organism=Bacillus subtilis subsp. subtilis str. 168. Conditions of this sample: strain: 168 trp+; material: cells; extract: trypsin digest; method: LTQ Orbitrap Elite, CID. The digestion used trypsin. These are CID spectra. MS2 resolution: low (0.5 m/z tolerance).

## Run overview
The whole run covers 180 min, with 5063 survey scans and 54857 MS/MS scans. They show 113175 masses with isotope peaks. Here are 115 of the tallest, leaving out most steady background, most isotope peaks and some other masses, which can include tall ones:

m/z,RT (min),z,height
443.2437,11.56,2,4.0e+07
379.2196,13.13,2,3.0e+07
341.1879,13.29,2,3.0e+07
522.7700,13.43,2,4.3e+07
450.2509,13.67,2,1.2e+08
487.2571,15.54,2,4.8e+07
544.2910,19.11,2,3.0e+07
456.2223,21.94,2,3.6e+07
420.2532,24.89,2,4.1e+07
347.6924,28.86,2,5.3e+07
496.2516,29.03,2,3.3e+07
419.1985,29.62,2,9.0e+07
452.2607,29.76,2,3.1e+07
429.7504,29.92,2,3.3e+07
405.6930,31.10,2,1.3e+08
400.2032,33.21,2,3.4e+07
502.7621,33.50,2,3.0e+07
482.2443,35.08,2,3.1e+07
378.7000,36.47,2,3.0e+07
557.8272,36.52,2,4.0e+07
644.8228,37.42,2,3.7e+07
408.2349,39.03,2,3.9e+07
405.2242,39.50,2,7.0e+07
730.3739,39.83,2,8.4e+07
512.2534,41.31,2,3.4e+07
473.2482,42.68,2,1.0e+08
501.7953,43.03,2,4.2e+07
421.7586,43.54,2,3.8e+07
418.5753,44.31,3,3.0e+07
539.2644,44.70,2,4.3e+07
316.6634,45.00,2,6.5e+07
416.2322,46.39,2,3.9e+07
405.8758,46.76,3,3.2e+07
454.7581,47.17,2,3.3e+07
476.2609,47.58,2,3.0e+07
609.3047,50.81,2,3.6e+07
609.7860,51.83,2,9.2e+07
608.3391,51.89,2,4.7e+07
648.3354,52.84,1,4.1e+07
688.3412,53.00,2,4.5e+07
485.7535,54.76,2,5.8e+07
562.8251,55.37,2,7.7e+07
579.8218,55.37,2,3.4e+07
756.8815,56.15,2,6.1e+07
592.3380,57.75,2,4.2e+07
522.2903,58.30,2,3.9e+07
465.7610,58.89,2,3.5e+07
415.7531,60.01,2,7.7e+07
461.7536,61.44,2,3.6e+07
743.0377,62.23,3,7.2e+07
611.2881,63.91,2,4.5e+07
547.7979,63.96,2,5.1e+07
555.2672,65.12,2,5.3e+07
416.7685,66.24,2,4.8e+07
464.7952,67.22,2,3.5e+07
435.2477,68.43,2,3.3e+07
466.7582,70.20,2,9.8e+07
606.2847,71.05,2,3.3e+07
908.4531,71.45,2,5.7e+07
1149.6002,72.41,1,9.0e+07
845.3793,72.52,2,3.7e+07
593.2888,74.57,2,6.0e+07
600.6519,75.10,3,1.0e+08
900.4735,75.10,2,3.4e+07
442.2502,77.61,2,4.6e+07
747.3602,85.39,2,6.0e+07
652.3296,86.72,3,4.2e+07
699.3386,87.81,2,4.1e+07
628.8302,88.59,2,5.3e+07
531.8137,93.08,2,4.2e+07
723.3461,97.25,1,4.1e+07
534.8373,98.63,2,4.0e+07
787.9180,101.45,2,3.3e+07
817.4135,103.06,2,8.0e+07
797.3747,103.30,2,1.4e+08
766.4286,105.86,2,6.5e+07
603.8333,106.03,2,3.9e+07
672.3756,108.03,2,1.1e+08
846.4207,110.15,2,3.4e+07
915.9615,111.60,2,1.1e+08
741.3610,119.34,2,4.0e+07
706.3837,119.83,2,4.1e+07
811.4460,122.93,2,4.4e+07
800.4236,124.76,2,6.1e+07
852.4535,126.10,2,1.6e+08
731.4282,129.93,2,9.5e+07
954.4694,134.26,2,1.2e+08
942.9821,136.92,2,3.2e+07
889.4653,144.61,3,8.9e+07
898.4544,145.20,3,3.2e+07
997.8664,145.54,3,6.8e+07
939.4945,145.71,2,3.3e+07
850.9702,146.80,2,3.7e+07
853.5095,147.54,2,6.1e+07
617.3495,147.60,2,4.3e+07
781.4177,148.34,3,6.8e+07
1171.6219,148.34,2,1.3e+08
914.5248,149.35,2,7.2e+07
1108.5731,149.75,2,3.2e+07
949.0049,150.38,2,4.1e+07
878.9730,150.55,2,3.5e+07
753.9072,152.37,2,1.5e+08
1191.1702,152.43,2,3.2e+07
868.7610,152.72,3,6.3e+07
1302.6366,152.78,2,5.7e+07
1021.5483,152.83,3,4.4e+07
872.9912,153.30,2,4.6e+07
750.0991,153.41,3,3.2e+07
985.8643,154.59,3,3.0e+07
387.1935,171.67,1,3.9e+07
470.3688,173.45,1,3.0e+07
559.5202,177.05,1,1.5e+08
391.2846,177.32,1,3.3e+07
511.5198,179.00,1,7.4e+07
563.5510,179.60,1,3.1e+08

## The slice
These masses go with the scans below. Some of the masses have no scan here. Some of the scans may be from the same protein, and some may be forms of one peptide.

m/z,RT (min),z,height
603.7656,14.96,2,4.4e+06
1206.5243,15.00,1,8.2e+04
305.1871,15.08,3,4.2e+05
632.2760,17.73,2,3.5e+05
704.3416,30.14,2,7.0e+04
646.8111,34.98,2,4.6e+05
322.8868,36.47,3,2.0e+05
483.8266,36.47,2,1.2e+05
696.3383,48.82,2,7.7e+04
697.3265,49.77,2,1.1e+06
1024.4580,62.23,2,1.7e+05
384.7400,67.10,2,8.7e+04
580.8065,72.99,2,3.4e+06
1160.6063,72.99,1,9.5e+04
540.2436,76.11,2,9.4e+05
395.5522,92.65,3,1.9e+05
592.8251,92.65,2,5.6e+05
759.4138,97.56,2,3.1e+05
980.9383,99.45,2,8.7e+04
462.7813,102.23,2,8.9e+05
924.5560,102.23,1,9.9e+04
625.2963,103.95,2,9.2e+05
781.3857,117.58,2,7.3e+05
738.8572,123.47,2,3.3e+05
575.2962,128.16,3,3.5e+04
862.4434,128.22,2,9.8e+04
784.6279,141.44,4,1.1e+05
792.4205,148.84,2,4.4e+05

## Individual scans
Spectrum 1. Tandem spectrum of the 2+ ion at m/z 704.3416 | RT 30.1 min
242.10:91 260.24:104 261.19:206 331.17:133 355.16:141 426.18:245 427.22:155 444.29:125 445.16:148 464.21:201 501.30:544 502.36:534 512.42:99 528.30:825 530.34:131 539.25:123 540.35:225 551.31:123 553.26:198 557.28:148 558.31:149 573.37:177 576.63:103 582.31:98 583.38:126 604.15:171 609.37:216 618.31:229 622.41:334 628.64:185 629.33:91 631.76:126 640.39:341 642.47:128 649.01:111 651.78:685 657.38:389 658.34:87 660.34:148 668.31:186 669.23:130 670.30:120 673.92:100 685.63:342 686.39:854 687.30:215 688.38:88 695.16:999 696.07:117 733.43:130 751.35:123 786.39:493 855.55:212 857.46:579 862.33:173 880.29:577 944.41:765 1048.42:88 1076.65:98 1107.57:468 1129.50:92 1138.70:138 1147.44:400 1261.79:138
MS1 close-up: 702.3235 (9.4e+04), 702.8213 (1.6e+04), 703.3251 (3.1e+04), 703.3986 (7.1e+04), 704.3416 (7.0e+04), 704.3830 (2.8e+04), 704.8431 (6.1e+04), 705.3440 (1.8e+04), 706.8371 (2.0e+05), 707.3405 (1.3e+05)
Candidate sequences:
1) ATQYSAEEPAVNK - very strong, 99%
Ion assignments:
ion	m/z
y2+	261.19
b4+	464.21
y5+	528.30
b5+	551.31
y11++	618.31
b6+	622.41
y6+	657.38
y6+ M+1	658.34
precursor-H2O++	695.16
b7+	751.35
y7+	786.39
y8+	857.46
b8-H2O+	862.33
b8+	880.29
y9+	944.41
b10+	1048.42
y10+	1107.57
b11-H2O+	1129.50
b11+	1147.44

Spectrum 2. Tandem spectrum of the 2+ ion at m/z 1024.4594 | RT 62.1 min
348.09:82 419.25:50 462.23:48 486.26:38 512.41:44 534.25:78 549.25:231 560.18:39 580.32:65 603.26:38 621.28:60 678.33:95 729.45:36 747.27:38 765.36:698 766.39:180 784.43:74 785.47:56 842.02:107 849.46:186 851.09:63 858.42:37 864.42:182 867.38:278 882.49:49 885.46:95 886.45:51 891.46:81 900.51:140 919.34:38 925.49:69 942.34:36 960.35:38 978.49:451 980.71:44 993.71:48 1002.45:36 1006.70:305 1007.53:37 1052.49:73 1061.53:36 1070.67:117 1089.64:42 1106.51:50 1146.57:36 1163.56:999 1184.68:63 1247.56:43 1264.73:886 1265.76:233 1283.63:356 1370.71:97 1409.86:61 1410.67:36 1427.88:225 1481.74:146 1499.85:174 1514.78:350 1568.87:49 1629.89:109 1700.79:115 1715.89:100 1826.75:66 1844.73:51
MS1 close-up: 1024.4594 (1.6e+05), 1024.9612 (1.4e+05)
Candidate sequences:
1) TFVADSYTGQNVSESEEGK - very strong, 99%
Ion assignments:
ion	m/z
b3+	348.09
b4+	419.25
y4+	462.23
b5+	534.25
y5+	549.25
b6-H2O+	603.26
b6+	621.28
y6+	678.33
y7+	765.36
b7+	784.43
y16-H2O++	842.02
y16++	851.09
y8+	864.42
b8-H2O+	867.38
b8+	885.46
b8+ M+1	886.45
y17-H2O++	891.46
y17++	900.51
b9-NH3+	925.49
b9+	942.34
y9+	978.49
b10-H2O+	1052.49
b10+	1070.67
y10-NH3+	1089.64
y10+	1106.51
y11-NH3+	1146.57
y11+	1163.56
b11+	1184.68
y12-NH3+	1247.56
y12+	1264.73
y12+ M+1	1265.76
b12+	1283.63
b13+	1370.71
y13+	1427.88
b14-H2O+	1481.74
b14+	1499.85
y14+	1514.78
b15-H2O+	1568.87
y15+	1629.89
y16+	1700.79
b16+	1715.89
b17-H2O+	1826.75
b17+	1844.73

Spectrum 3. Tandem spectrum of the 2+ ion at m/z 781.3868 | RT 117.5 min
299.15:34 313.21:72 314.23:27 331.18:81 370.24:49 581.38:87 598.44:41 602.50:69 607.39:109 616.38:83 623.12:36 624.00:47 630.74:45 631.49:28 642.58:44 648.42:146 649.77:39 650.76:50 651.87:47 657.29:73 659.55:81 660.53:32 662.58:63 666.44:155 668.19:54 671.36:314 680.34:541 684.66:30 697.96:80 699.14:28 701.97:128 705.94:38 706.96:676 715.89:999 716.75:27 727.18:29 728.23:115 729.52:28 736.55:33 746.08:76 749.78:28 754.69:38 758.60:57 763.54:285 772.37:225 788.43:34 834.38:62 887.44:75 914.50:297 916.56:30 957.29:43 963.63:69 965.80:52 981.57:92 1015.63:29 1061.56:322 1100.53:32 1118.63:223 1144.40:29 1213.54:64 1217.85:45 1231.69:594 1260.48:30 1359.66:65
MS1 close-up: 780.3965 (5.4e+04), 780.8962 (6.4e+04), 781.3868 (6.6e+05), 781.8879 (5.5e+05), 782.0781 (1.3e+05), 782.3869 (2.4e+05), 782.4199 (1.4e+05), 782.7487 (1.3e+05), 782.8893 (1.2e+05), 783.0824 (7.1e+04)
Candidate sequences:
1) GGTEVHFGEFGIQAL - very strong, 99%
Ion assignments:
ion	m/z
y3-H2O+	313.21
y3+	331.18
b6+	581.38
b12-H2O++	607.39
b12++	616.38
y6-NH3+	631.49
y6+	648.42
b13-H2O++	671.36
b13++	680.34
b14-H2O++	706.96
b14++	715.89
precursor-H2O++	772.37
b9+	914.50
y9-H2O+	963.63
y9+	981.57
b10+	1061.56
y10+	1118.63
b12-H2O+	1213.54
y11+	1217.85
b12+	1231.69
b13+	1359.66

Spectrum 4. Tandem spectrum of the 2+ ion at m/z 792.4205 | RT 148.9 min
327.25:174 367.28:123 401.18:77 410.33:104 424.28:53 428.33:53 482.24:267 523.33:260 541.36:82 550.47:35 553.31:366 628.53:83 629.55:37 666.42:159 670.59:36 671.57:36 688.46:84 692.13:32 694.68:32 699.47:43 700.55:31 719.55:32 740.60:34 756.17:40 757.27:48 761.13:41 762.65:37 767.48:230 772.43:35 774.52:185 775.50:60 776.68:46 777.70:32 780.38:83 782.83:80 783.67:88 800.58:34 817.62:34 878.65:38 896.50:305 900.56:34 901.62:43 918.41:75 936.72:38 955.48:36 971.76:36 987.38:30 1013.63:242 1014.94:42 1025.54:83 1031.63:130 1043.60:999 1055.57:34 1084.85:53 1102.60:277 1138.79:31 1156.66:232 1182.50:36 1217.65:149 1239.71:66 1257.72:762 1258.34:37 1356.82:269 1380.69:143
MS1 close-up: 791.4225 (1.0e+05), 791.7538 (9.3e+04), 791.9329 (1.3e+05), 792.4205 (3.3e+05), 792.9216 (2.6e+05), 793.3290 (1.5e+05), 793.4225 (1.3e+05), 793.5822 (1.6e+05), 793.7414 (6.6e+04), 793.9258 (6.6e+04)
Candidate sequences:
1) NLVTIFETLADYGK - very strong, 99%
Ion assignments:
ion	m/z
b3+	327.25
y3+	367.28
b4-H2O+	410.33
b4+	428.33
y4+	482.24
b5-H2O+	523.33
b5+	541.36
y5+	553.31
y6+	666.42
b6+	688.46
y7+	767.48
precursor-H2O++	783.67
b7-NH3+	800.58
b7+	817.62
y8+	896.50
b8-H2O+	900.56
b8-NH3+	901.62
b8+	918.41
b9-H2O+	1013.63
y9-H2O+	1025.54
b9+	1031.63
y9+	1043.60
b10+	1102.60
y10+	1156.66
b11+	1217.65
y11-H2O+	1239.71
y11+	1257.72
y12+	1356.82
b12+	1380.69

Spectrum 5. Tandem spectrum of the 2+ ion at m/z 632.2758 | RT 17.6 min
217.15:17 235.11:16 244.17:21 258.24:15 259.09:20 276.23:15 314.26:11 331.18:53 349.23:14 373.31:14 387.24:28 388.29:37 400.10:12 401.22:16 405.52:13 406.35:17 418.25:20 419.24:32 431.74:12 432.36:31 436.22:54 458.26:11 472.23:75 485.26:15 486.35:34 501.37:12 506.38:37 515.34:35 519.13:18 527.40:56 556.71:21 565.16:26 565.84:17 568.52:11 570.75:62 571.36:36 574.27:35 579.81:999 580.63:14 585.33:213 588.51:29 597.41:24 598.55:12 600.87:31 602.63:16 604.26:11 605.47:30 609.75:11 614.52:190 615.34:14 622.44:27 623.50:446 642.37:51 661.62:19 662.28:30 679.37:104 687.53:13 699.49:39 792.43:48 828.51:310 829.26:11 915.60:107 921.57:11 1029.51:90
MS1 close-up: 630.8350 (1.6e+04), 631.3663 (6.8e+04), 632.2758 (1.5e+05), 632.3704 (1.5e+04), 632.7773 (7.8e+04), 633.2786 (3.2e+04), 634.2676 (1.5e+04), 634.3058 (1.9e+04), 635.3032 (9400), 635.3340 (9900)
Candidate sequences:
1) (cam)-REEIGGESNES - weak, 60%
2) RE(cam)EIGGESNES - very weak, 5%
Positional isomers that this scan does not fully resolve.
Ion assignments, taking the likeliest candidate:
ion	m/z
y3-H2O+	331.18
y4-H2O+	418.25
y4-NH3+	419.24
y4+	436.22
b3+	472.23
y5+	565.16
b10++	579.81
b4+	585.33
y6+	622.44
precursor-H2O++	623.50
b5+	642.37
y7-NH3+	662.28
y7+	679.37
b6+	699.49
y8+	792.43
b7+	828.51
b8+	915.60
b9+	1029.51

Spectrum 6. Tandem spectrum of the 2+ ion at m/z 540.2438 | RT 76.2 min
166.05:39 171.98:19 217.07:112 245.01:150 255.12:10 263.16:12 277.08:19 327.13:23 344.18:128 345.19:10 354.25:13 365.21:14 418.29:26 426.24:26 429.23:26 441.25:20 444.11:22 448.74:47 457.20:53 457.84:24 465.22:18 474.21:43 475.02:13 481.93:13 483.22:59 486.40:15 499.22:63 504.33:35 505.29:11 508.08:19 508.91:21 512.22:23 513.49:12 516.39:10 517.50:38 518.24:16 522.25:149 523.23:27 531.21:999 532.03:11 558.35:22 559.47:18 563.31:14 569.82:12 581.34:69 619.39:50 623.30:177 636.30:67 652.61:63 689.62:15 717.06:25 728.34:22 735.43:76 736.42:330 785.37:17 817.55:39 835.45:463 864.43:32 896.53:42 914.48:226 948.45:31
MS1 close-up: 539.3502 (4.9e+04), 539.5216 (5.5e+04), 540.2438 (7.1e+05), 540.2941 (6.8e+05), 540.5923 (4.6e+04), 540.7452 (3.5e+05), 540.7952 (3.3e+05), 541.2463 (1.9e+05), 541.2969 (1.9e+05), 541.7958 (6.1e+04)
Compared with scan 3, the neutral mass is about 482.29 Da lighter. Recurring here: that scan's b6+ and b9+. Shifted by that mass: that scan's y6+ to 166.05 (y1+ here), y9+ to 499.22 (y4+ here), y10+ to 636.30 (y5+ here), y11+ to 735.43 (y6+ here).
Candidate sequences:
1) GGTEVHFGEF - very strong, 99%
Ion assignments:
ion	m/z
y1+	166.05
b4-H2O+	327.13
b5-H2O+	426.24
b5+	444.11
y8++	483.22
y4+	499.22
precursor-H2O++	531.21
b6+	581.34
y5+	636.30
b7+	728.34
y6+	735.43
b8+	785.37
y7+	864.43
b9-H2O+	896.53
b9+	914.48

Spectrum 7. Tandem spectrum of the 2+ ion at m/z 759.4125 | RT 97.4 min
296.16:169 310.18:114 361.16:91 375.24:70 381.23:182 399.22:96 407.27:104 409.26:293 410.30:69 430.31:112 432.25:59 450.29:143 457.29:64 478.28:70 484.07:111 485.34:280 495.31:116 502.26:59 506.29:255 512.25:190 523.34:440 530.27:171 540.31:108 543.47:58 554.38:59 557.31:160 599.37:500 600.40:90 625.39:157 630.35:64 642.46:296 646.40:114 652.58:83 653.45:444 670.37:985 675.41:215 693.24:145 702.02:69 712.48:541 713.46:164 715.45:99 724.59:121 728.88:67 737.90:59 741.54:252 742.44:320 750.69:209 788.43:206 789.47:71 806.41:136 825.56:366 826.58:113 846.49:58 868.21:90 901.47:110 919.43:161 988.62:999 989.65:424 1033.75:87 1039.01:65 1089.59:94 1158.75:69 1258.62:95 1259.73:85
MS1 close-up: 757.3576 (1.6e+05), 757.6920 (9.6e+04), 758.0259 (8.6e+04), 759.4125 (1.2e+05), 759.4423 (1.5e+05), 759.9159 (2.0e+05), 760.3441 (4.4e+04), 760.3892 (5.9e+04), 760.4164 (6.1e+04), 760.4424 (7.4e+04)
Candidate sequences:
1) EETGIYIINPQLK - very strong, 99%
Ion assignments:
ion	m/z
b4-H2O+	399.22
y4+	485.34
a5+	502.26
b5-H2O+	512.25
b5+	530.27
y5+	599.37
y5+ M+1	600.40
y11++	630.35
b6-H2O+	675.41
b6+	693.24
y6+	712.48
y6+ M+1	713.46
precursor-H2O++	750.69
b7-H2O+	788.43
b7-H2O+ M+1	789.47
b7+	806.41
y7+	825.56
y7+ M+1	826.58
b8-H2O+	901.47
b8+	919.43
y8+	988.62
y8+ M+1	989.65
y10+	1158.75
b11+	1258.62
y11+	1259.73

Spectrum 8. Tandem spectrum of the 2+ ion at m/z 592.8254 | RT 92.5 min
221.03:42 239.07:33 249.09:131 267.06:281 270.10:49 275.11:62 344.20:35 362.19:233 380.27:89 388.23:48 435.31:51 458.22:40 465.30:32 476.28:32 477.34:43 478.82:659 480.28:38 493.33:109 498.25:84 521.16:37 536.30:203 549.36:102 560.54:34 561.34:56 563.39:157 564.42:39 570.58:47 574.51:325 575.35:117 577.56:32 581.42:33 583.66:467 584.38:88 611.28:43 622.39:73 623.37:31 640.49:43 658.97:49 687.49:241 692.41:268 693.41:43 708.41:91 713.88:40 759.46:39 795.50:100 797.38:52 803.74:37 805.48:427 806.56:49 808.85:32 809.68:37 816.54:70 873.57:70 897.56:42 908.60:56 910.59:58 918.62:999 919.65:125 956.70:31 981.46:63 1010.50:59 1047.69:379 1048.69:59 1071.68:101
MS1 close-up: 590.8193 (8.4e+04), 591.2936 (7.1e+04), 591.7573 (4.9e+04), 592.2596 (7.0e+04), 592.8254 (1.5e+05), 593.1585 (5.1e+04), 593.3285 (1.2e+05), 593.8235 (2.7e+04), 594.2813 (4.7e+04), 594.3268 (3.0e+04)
Candidate sequences:
1) HELLEQFLR - very strong, 99%
Ion assignments:
ion	m/z
a2+	239.07
b2-H2O+	249.09
b2+	267.06
b3-H2O+	362.19
b3+	380.27
y3+	435.31
a4+	465.30
b4+	493.33
y4+	563.39
y4+ M+1	564.42
precursor-H2O++	583.66
b5+	622.39
b5+ M+1	623.37
y5+	692.41
y5+ M+1	693.41
y6+	805.48
y6+ M+1	806.56
b7+	897.56
y7+	918.62
y7+ M+1	919.65
b8+	1010.50
y8+	1047.69
y8+ M+1	1048.69

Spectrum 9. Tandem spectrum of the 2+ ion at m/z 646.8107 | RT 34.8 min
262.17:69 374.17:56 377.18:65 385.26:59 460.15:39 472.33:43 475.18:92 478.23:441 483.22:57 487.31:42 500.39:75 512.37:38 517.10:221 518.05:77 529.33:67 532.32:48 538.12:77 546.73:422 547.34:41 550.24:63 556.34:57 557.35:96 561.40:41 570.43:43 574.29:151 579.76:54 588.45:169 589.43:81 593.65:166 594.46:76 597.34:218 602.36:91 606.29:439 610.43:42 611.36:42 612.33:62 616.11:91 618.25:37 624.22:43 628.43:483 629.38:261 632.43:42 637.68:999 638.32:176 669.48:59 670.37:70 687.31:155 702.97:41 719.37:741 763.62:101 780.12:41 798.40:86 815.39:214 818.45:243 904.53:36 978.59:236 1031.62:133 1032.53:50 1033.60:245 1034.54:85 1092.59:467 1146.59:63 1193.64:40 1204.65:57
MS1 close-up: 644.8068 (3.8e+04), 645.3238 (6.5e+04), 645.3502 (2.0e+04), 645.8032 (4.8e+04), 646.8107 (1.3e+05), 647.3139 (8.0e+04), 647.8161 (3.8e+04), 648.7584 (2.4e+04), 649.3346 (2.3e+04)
Candidate sequences:
1) VTNC(cam)VLQTDDK - very strong, 99%
Ion assignments:
ion	m/z
y2+	262.17
y3+	377.18
y4-H2O+	460.15
b4+	475.18
y4+	478.23
y9++	546.73
b5-H2O+	556.34
b5-NH3+	557.35
b5+	574.29
y10-H2O++	588.45
y10++	597.34
y5+	606.29
precursor-H2O++	637.68
b6-H2O+	669.48
b6-NH3+	670.37
b6+	687.31
y6+	719.37
b7-NH3+	798.40
b7+	815.39
y7+	818.45
y8+	978.59
b9+	1031.62
b9+ M+1	1032.53
y9+	1092.59
b10+	1146.59
y10+	1193.64

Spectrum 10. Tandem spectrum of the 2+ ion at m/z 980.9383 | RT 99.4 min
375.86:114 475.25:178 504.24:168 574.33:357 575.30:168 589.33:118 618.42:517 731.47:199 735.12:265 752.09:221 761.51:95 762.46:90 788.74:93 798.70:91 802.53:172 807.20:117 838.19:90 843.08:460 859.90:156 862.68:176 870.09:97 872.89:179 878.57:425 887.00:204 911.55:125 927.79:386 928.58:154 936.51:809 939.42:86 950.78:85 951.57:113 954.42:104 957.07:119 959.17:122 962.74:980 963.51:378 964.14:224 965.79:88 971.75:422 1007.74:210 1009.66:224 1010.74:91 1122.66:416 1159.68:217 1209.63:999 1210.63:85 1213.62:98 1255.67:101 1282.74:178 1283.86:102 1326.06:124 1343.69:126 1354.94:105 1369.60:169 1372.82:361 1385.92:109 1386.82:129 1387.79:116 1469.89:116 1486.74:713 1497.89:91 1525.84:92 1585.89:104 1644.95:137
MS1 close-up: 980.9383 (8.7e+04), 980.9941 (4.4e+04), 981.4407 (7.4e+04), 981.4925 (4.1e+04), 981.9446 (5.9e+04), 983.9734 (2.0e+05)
Candidate sequences:
1) C(cam)TNVNYSDEFINSLER - very strong, 99%
Ion assignments:
ion	m/z
b4+	475.25
y4+ or y8++	504.24
b5+	589.33
y5+	618.42
y6+	731.47
y7+	878.57
b8-H2O+	936.51
b8+	954.42
precursor-H2O++	971.75
y9+	1122.66
y10+	1209.63
y10+ M+1	1210.63
b10-NH3+	1213.62
b11+	1343.69
y11+	1372.82
y12+	1486.74
y13+	1585.89

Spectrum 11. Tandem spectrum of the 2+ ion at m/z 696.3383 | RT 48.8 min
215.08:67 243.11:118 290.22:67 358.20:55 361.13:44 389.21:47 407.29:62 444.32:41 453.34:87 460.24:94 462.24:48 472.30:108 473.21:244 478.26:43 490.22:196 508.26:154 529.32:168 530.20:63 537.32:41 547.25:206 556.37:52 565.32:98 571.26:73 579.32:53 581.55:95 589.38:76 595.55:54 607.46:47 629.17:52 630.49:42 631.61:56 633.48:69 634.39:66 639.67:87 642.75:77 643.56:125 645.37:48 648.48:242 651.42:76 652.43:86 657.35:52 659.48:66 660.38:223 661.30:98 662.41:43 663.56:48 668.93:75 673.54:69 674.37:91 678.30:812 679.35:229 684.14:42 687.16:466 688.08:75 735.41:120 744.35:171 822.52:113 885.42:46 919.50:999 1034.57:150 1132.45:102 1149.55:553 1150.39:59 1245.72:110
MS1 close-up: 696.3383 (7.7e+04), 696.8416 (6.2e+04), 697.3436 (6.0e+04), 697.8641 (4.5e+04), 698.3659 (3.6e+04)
Candidate sequences:
1) IEDDPSSPQYIK - very strong, 99%
Ion assignments:
ion	m/z
a2+	215.08
b2+	243.11
b3+	358.20
y8++	460.24
b4+	473.21
y5+	648.48
b6+	657.35
precursor-H2O++	687.16
y6+	735.41
b7+	744.35
y7+	822.52
y8+	919.50
y9+	1034.57
b10+	1132.45
y10+	1149.55
y10+ M+1	1150.39
b11+	1245.72

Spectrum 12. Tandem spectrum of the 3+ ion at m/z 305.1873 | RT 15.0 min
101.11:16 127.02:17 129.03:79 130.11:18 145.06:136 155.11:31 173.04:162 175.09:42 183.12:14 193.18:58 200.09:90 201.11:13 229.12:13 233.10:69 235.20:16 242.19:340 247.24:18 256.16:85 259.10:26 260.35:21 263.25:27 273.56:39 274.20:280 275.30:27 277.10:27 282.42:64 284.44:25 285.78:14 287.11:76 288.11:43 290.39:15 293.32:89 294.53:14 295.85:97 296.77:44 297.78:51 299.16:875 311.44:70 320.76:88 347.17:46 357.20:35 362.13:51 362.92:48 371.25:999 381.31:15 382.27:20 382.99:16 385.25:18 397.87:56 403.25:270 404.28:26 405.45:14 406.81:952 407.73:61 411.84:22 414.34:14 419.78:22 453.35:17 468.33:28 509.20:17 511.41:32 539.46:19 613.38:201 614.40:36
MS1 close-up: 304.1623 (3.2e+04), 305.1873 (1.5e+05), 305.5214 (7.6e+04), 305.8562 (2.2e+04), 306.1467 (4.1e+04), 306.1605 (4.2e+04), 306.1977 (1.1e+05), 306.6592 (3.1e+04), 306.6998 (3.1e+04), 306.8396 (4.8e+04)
Candidate sequences:
1) TAKPLEVR - very strong, 99%
Ion assignments:
ion	m/z
a2+	145.06
b2-H2O+	155.11
b2+	173.04
y1+	175.09
b4++	200.09
b5++ or y2-H2O+	256.16
y2+	274.20
precursor-H2O+++	299.16
b6++	320.76
y6++	371.25
y3+	403.25
y3+ M+1	404.28
y7++	406.81
b5+	511.41
y5+	613.38
y5+ M+1	614.40

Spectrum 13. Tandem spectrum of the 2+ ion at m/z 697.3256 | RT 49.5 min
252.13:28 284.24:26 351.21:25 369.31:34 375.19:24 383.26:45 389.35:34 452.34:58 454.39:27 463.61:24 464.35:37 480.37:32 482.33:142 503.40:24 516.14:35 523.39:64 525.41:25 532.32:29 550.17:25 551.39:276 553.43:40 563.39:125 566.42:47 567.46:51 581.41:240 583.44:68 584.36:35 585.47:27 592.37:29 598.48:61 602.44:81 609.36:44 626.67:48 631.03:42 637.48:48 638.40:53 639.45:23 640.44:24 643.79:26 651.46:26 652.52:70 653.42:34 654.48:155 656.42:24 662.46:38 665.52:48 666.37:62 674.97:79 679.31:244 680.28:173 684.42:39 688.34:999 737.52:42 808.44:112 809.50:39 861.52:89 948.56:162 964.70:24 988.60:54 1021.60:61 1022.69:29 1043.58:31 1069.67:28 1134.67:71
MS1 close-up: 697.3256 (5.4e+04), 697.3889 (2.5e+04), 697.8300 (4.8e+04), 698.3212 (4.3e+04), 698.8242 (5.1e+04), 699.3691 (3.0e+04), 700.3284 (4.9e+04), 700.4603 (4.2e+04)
Candidate sequences:
1) QMGESC(cam)VNVIEK - very strong, 99%
Ion assignments:
ion	m/z
y3+	389.35
b5-NH3+	516.14
y5+	602.44
y6-NH3+	684.42
precursor-H2O++	688.34
y7+	861.52
y8+	948.56
b9-NH3+	988.60
y10+	1134.67

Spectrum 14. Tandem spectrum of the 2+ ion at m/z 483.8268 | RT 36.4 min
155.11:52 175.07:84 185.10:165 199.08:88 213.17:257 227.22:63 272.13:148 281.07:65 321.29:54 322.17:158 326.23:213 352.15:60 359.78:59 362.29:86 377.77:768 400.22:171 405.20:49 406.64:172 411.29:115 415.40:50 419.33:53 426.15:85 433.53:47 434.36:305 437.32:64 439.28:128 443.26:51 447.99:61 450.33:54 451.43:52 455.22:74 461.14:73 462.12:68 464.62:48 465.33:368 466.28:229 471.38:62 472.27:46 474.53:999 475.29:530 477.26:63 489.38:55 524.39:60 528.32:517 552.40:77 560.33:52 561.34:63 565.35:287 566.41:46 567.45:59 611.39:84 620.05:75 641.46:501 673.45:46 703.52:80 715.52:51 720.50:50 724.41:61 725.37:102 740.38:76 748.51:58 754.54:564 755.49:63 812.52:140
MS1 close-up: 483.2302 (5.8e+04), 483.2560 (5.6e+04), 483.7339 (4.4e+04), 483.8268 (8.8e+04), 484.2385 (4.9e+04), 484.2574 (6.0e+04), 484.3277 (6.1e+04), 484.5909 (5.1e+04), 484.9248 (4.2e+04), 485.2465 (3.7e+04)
Candidate sequences:
1) VLLLQKPR - very strong, 99%
Ion assignments:
ion	m/z
y1+	175.07
a2+	185.10
b2+	213.17
y2+	272.13
b3+	326.23
y6++	377.77
y3+	400.22
a4+	411.29
y7++	434.36
b4+	439.28
precursor-H2O++	474.53
y4+	528.32
b5+	567.45
y5+	641.46
y6+	754.54
y6+ M+1	755.49

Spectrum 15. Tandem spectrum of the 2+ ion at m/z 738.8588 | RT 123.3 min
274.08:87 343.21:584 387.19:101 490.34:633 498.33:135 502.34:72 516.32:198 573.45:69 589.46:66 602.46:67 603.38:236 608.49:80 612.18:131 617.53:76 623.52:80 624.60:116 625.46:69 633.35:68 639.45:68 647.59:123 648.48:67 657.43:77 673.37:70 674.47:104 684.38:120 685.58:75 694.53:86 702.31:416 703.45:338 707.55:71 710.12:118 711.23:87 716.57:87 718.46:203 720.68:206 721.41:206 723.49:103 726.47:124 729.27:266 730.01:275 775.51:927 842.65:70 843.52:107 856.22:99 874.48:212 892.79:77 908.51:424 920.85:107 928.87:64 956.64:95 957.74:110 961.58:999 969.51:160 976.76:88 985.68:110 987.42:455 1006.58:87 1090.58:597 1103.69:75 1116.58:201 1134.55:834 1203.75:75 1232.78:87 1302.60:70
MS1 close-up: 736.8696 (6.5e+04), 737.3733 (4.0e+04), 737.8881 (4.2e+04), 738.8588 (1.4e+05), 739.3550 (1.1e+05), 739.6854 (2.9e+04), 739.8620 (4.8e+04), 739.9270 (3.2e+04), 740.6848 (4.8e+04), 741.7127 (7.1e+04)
Candidate sequences:
1) SGEIEWGDLFPAR - very strong, 99%
Ion assignments:
ion	m/z
b3+	274.08
y3+	343.21
b4+	387.19
y4+	490.34
b5-H2O+	498.33
b5+	516.32
y10++	602.46
y5+	603.38
b6-H2O+	684.38
b6+	702.31
y6+	718.46
precursor-H2O++	730.01
y7+	775.51
b8+	874.48
y8+	961.58
b9-H2O+	969.51
b9+	987.42
y9+	1090.58
b10-H2O+	1116.58
b10+	1134.55
y10+	1203.75
b12+	1302.60

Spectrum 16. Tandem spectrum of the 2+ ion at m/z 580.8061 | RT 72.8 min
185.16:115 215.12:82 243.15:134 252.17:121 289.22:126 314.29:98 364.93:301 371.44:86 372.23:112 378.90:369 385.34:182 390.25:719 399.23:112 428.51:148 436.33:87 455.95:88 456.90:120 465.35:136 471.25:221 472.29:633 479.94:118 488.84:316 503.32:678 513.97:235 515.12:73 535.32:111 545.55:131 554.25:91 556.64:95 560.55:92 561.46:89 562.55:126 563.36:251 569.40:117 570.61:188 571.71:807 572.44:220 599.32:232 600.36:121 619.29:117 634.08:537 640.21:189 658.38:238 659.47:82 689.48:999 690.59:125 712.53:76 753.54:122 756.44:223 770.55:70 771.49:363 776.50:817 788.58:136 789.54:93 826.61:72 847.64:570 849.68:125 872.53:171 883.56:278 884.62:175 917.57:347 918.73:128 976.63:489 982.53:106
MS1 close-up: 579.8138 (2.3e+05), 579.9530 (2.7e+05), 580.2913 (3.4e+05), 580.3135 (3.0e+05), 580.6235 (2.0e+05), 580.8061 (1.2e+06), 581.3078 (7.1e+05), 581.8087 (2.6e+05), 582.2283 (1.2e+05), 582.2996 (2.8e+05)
Candidate sequences:
1) ALEASWITNR - very strong, 99%
Ion assignments:
ion	m/z
b2+	185.16
y2+	289.22
b3+	314.29
b4+	385.34
y3+	390.25
b5+	472.29
y8++	488.84
y4+	503.32
y9++	545.55
precursor-H2O++	571.71
b6+	658.38
b6+ M+1	659.47
y5+	689.48
y5+ M+1	690.59
b7-H2O+	753.54
b7+	771.49
y6+	776.50
y7+	847.64
b8+	872.53
y8+	976.63

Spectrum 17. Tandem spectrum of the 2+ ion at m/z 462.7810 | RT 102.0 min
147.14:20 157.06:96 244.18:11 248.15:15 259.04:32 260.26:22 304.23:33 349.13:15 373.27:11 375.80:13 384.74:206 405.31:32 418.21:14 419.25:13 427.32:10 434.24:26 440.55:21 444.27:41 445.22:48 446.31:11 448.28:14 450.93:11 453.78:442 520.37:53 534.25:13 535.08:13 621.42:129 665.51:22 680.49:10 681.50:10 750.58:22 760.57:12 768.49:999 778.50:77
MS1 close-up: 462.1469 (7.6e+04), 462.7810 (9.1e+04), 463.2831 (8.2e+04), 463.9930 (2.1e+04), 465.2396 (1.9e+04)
Candidate sequences:
1) GVFTFIIK - very strong, 99%
Ion assignments:
ion	m/z
y1+	147.14
b2+	157.06
y2+	260.26
b3+	304.23
y3+	373.27
y6++	384.74
b4+	405.31
y7++	434.24
precursor-H2O++	453.78
y4+	520.37
y5+	621.42
b6+	665.51
y6+	768.49
b7+	778.50

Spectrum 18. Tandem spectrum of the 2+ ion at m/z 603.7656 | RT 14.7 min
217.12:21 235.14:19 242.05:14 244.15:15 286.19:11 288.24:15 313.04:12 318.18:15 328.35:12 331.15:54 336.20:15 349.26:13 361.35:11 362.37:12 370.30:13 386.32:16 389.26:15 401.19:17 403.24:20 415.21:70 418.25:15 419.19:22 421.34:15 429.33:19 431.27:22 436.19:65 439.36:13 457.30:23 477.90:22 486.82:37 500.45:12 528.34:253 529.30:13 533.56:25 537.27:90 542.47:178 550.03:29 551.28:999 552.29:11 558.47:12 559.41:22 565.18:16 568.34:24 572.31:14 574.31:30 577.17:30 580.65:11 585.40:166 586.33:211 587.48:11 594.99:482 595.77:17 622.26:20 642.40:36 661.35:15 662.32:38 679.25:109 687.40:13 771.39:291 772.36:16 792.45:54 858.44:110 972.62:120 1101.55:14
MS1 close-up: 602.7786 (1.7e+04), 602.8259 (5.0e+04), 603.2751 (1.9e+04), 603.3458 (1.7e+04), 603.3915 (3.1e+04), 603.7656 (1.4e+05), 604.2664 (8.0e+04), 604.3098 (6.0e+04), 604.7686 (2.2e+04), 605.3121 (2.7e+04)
Candidate sequences:
1) REEIGGESNES - very strong, 99%
Ion assignments:
ion	m/z
y2-H2O+	217.12
y3-H2O+	331.15
b3+	415.21
y4-NH3+	419.19
y4+	436.19
b9++	486.82
b4+	528.34
b4+ M+1	529.30
b10-H2O++	542.47
b10++	551.28
b5-NH3+	568.34
b5+	585.40
precursor-H2O++	594.99
b6+	642.40
y7-NH3+	662.32
y7+	679.25
b7+	771.39
b7+ M+1	772.36
y8+	792.45
b8+	858.44
b9+	972.62

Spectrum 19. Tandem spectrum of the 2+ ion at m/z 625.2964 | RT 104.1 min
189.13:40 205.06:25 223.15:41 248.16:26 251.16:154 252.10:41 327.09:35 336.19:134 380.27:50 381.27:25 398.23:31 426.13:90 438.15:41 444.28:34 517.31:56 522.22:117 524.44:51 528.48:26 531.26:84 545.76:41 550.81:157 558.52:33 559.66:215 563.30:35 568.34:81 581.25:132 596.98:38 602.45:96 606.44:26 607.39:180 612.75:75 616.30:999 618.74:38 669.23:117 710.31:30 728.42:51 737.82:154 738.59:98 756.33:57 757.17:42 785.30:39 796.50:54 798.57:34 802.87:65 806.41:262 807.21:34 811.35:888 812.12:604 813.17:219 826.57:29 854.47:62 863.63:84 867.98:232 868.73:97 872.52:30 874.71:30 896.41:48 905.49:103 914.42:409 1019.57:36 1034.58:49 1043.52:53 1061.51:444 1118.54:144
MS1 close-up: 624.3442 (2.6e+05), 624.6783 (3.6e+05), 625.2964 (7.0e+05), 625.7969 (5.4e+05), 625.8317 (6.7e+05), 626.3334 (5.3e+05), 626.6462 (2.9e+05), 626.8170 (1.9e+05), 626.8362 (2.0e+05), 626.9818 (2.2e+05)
Relative to scan 6, this peptide measures about 170.11 Da heavier. Recurring here: that scan's b5+, b6+, b7+, b8+ and b9+. Moved by the same mass: that scan's y1+ to 336.19 (y3+ here), y4+ to 669.23 (y6+ here), y5+ to 806.41 (y7+ here), y6+ to 905.49 (y8+ here), y7+ to 1034.58 (y9+ here).
Candidate sequences:
1) GGTEVHFGEFGI - very strong, 99%
Ion assignments:
ion	m/z
y2+	189.13
b4-H2O+	327.09
y3+	336.19
b5-H2O+	426.13
b5+	444.28
y5+	522.22
b10++	531.26
b6-H2O+	563.30
y10++	568.34
b6+	581.25
y11++	596.98
precursor-H2O++	616.30
y6+	669.23
b7-H2O+	710.31
b7+	728.42
b8+	785.30
y7+	806.41
y7+ M+1	807.21
b9-H2O+	896.41
y8+	905.49
b9+	914.42
y9+	1034.58
b10-H2O+	1043.52
b10+	1061.51
b11+	1118.54

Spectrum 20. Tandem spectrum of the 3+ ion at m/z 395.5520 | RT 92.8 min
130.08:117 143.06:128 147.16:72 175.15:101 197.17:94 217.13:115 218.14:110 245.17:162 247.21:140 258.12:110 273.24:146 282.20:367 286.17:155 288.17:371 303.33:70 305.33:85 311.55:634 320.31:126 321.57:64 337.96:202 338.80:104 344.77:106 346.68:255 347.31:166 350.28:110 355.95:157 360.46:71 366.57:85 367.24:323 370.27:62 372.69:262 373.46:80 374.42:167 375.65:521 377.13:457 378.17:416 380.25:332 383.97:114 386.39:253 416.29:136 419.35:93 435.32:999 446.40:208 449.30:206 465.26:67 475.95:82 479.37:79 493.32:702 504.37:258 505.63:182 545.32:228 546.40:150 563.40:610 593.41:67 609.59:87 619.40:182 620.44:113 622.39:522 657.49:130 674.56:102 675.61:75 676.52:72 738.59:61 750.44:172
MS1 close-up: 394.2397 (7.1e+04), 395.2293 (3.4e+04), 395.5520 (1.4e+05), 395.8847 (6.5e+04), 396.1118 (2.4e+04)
The same neutral mass as scan 8, in a different charge state and at about the same time. Recurring here: that scan's b3+, b4+, b5+, y3+ and y4+.
Candidate sequences:
1) HELLEQFLR - very strong, 99%
Ion assignments:
ion	m/z
y1+	175.15
b4++	247.21
y4++	282.20
y2+	288.17
b5++	311.55
y5++	346.68
b6++	375.65
b3+	380.25
y3+	435.32
b7++	449.30
b4+	493.32
y4+	563.40
b5+	622.39
b6+	750.44

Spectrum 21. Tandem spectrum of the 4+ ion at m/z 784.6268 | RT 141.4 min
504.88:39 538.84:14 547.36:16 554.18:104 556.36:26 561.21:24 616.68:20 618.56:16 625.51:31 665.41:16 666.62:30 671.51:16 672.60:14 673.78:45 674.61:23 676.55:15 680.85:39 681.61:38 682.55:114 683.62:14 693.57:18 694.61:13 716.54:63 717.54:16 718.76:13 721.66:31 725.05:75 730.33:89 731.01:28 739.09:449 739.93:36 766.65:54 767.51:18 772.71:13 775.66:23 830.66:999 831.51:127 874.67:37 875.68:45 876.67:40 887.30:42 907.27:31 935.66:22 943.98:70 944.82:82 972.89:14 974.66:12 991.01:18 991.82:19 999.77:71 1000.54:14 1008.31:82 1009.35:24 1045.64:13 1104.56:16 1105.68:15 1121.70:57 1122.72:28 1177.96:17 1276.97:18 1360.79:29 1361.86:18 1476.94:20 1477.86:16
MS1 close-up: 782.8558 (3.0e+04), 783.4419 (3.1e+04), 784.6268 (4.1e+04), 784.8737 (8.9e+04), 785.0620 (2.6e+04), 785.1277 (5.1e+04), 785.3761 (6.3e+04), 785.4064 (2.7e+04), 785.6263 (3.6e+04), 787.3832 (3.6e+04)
Candidate sequences:
1) LQWHDVNDIQNLPMAPGDGHILDFMMK - strong, 90%
Ion assignments:
ion	m/z
b8++	504.88
y15+++	554.18
y4+	556.36
b10++	625.51
y12++	680.85
b11++	682.55
y13++	716.54
b12-H2O++ or b12-NH3++	730.33
b12++	739.09
y15++	830.66
y17++	943.98
b9+	1121.70
b9+ M+1	1122.72
y12+	1360.79
y12+ M+1	1361.86

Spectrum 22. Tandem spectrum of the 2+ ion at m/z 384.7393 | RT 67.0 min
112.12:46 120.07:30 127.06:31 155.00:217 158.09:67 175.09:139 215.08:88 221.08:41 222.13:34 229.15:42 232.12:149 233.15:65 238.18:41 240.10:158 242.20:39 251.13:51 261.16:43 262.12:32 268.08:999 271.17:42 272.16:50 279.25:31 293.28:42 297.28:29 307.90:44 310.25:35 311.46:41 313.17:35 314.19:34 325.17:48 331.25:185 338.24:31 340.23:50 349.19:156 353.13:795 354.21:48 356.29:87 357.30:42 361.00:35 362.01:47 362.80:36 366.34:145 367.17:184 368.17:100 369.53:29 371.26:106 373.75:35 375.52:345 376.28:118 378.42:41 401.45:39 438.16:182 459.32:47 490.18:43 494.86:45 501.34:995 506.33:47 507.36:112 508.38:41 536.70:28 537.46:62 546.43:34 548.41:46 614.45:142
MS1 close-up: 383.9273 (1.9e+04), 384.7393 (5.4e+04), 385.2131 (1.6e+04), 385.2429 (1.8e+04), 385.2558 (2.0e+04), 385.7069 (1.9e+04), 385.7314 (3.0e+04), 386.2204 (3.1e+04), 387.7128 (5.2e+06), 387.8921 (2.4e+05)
Candidate sequences:
1) (+26)-AGILGVGR - strong, 90%
Ion assignments:
ion	m/z
a2+	127.06
b2+	155.00
y1-NH3+	158.09
y1+	175.09
y2-NH3+	215.08
y2+	232.12
a3+	240.10
b3+	268.08
y3+	331.25
y4-NH3+	371.26
precursor-H2O++	375.52
b5+	438.16
y5+	501.34
b6+	537.46
y6+	614.45

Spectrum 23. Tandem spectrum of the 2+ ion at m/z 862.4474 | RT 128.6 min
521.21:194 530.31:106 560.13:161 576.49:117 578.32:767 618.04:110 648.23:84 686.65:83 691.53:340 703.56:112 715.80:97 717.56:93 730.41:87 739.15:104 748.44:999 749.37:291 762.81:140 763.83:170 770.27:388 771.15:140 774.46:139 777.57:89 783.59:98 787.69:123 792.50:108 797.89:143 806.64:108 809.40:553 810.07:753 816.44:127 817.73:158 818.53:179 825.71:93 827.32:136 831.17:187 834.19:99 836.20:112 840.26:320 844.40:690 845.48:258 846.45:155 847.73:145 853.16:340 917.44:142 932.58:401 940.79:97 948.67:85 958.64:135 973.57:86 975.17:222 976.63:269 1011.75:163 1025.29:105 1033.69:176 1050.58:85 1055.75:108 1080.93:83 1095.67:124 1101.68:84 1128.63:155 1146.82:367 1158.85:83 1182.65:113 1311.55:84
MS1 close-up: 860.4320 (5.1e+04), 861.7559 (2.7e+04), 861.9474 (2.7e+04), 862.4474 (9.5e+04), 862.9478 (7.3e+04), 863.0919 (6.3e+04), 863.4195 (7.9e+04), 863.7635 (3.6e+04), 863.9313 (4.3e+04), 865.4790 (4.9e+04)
Candidate sequences:
1) LLWESYALGIGTNMR - very strong, 99%
Ion assignments:
ion	m/z
y4+	521.21
y5+	578.32
y6+	691.53
y7+	748.44
y7+ M+1	749.37
b6-H2O+	774.46
b6+	792.50
precursor-H2O++	853.16
y9+	932.58
b8-H2O+	958.64
b8+	976.63
b9+	1033.69
y10+	1095.67
b10-H2O+	1128.63
b10+	1146.82
y11+	1182.65
y12+	1311.55

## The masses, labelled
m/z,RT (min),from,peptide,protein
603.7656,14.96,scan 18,REEIGGESNES,rplP
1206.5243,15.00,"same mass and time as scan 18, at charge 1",REEIGGESNES,rplP
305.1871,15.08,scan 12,TAKPLEVR,rplP
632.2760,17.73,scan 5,(cam)-REEIGGESNES (uncertain),"rplP, if the peptide is right"
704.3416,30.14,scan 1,ATQYSAEEPAVNK,ycbL
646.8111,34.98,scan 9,VTNC(cam)VLQTDDK,yvcI
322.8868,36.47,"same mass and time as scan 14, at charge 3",VLLLQKPR,yvcI
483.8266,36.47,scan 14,VLLLQKPR,yvcI
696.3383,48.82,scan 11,IEDDPSSPQYIK,ycbL
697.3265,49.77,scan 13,QMGESC(cam)VNVIEK,fabHA
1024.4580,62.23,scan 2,TFVADSYTGQNVSESEEGK,yvcI
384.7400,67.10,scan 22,(+26)-AGILGVGR,fabHA
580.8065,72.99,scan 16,ALEASWITNR,rplP
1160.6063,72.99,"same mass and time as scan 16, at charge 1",ALEASWITNR,rplP
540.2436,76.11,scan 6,GGTEVHFGEF,rplP
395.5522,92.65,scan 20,HELLEQFLR,mntR
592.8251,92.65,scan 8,HELLEQFLR,mntR
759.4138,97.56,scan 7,EETGIYIINPQLK,yvcI
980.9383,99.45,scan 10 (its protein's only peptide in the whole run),C(cam)TNVNYSDEFINSLER,ydiP (rests on one peptide)
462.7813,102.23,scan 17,GVFTFIIK,yvcI
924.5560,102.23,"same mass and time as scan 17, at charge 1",GVFTFIIK,yvcI
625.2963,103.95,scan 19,GGTEVHFGEFGI,rplP
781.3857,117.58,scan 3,GGTEVHFGEFGIQAL,rplP
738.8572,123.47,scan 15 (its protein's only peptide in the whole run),SGEIEWGDLFPAR,yheE (rests on one peptide)
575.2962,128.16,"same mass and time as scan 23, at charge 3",LLWESYALGIGTNMR,birA
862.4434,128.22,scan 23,LLWESYALGIGTNMR,birA
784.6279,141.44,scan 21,LQWHDVNDIQNLPMAPGDGHILDFMMK,yvcI
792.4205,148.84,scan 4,NLVTIFETLADYGK,flhA

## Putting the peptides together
- Scans 1 and 11: 2 peptides of Uncharacterized transcriptional regulatory protein YcbL (ycbL, P42244). These scans cover residues 115-127 and 203-214 of its 226 residues.
- Scans 2, 7, 9, 14, 17 and 21: 6 peptides of Uncharacterized Nudix hydrolase YvcI (yvcI, O06972). These scans cover residues 7-25, 52-72 and 85-130 of its 158 residues.
- Scans 3, 6, 12, 16, 18 and 19: 6 peptides of Large ribosomal subunit protein uL16 (rplP, P14577). These scans cover residues 23-45, 75-82 and 134-144 of its 144 residues. Scan 5 may belong here too.
- Scans 13 and 22: 2 peptides of Beta-ketoacyl-[acyl-carrier-protein] synthase III 1 (fabHA, O34746). These scans cover residues 3-10 and 212-223 of its 312 residues.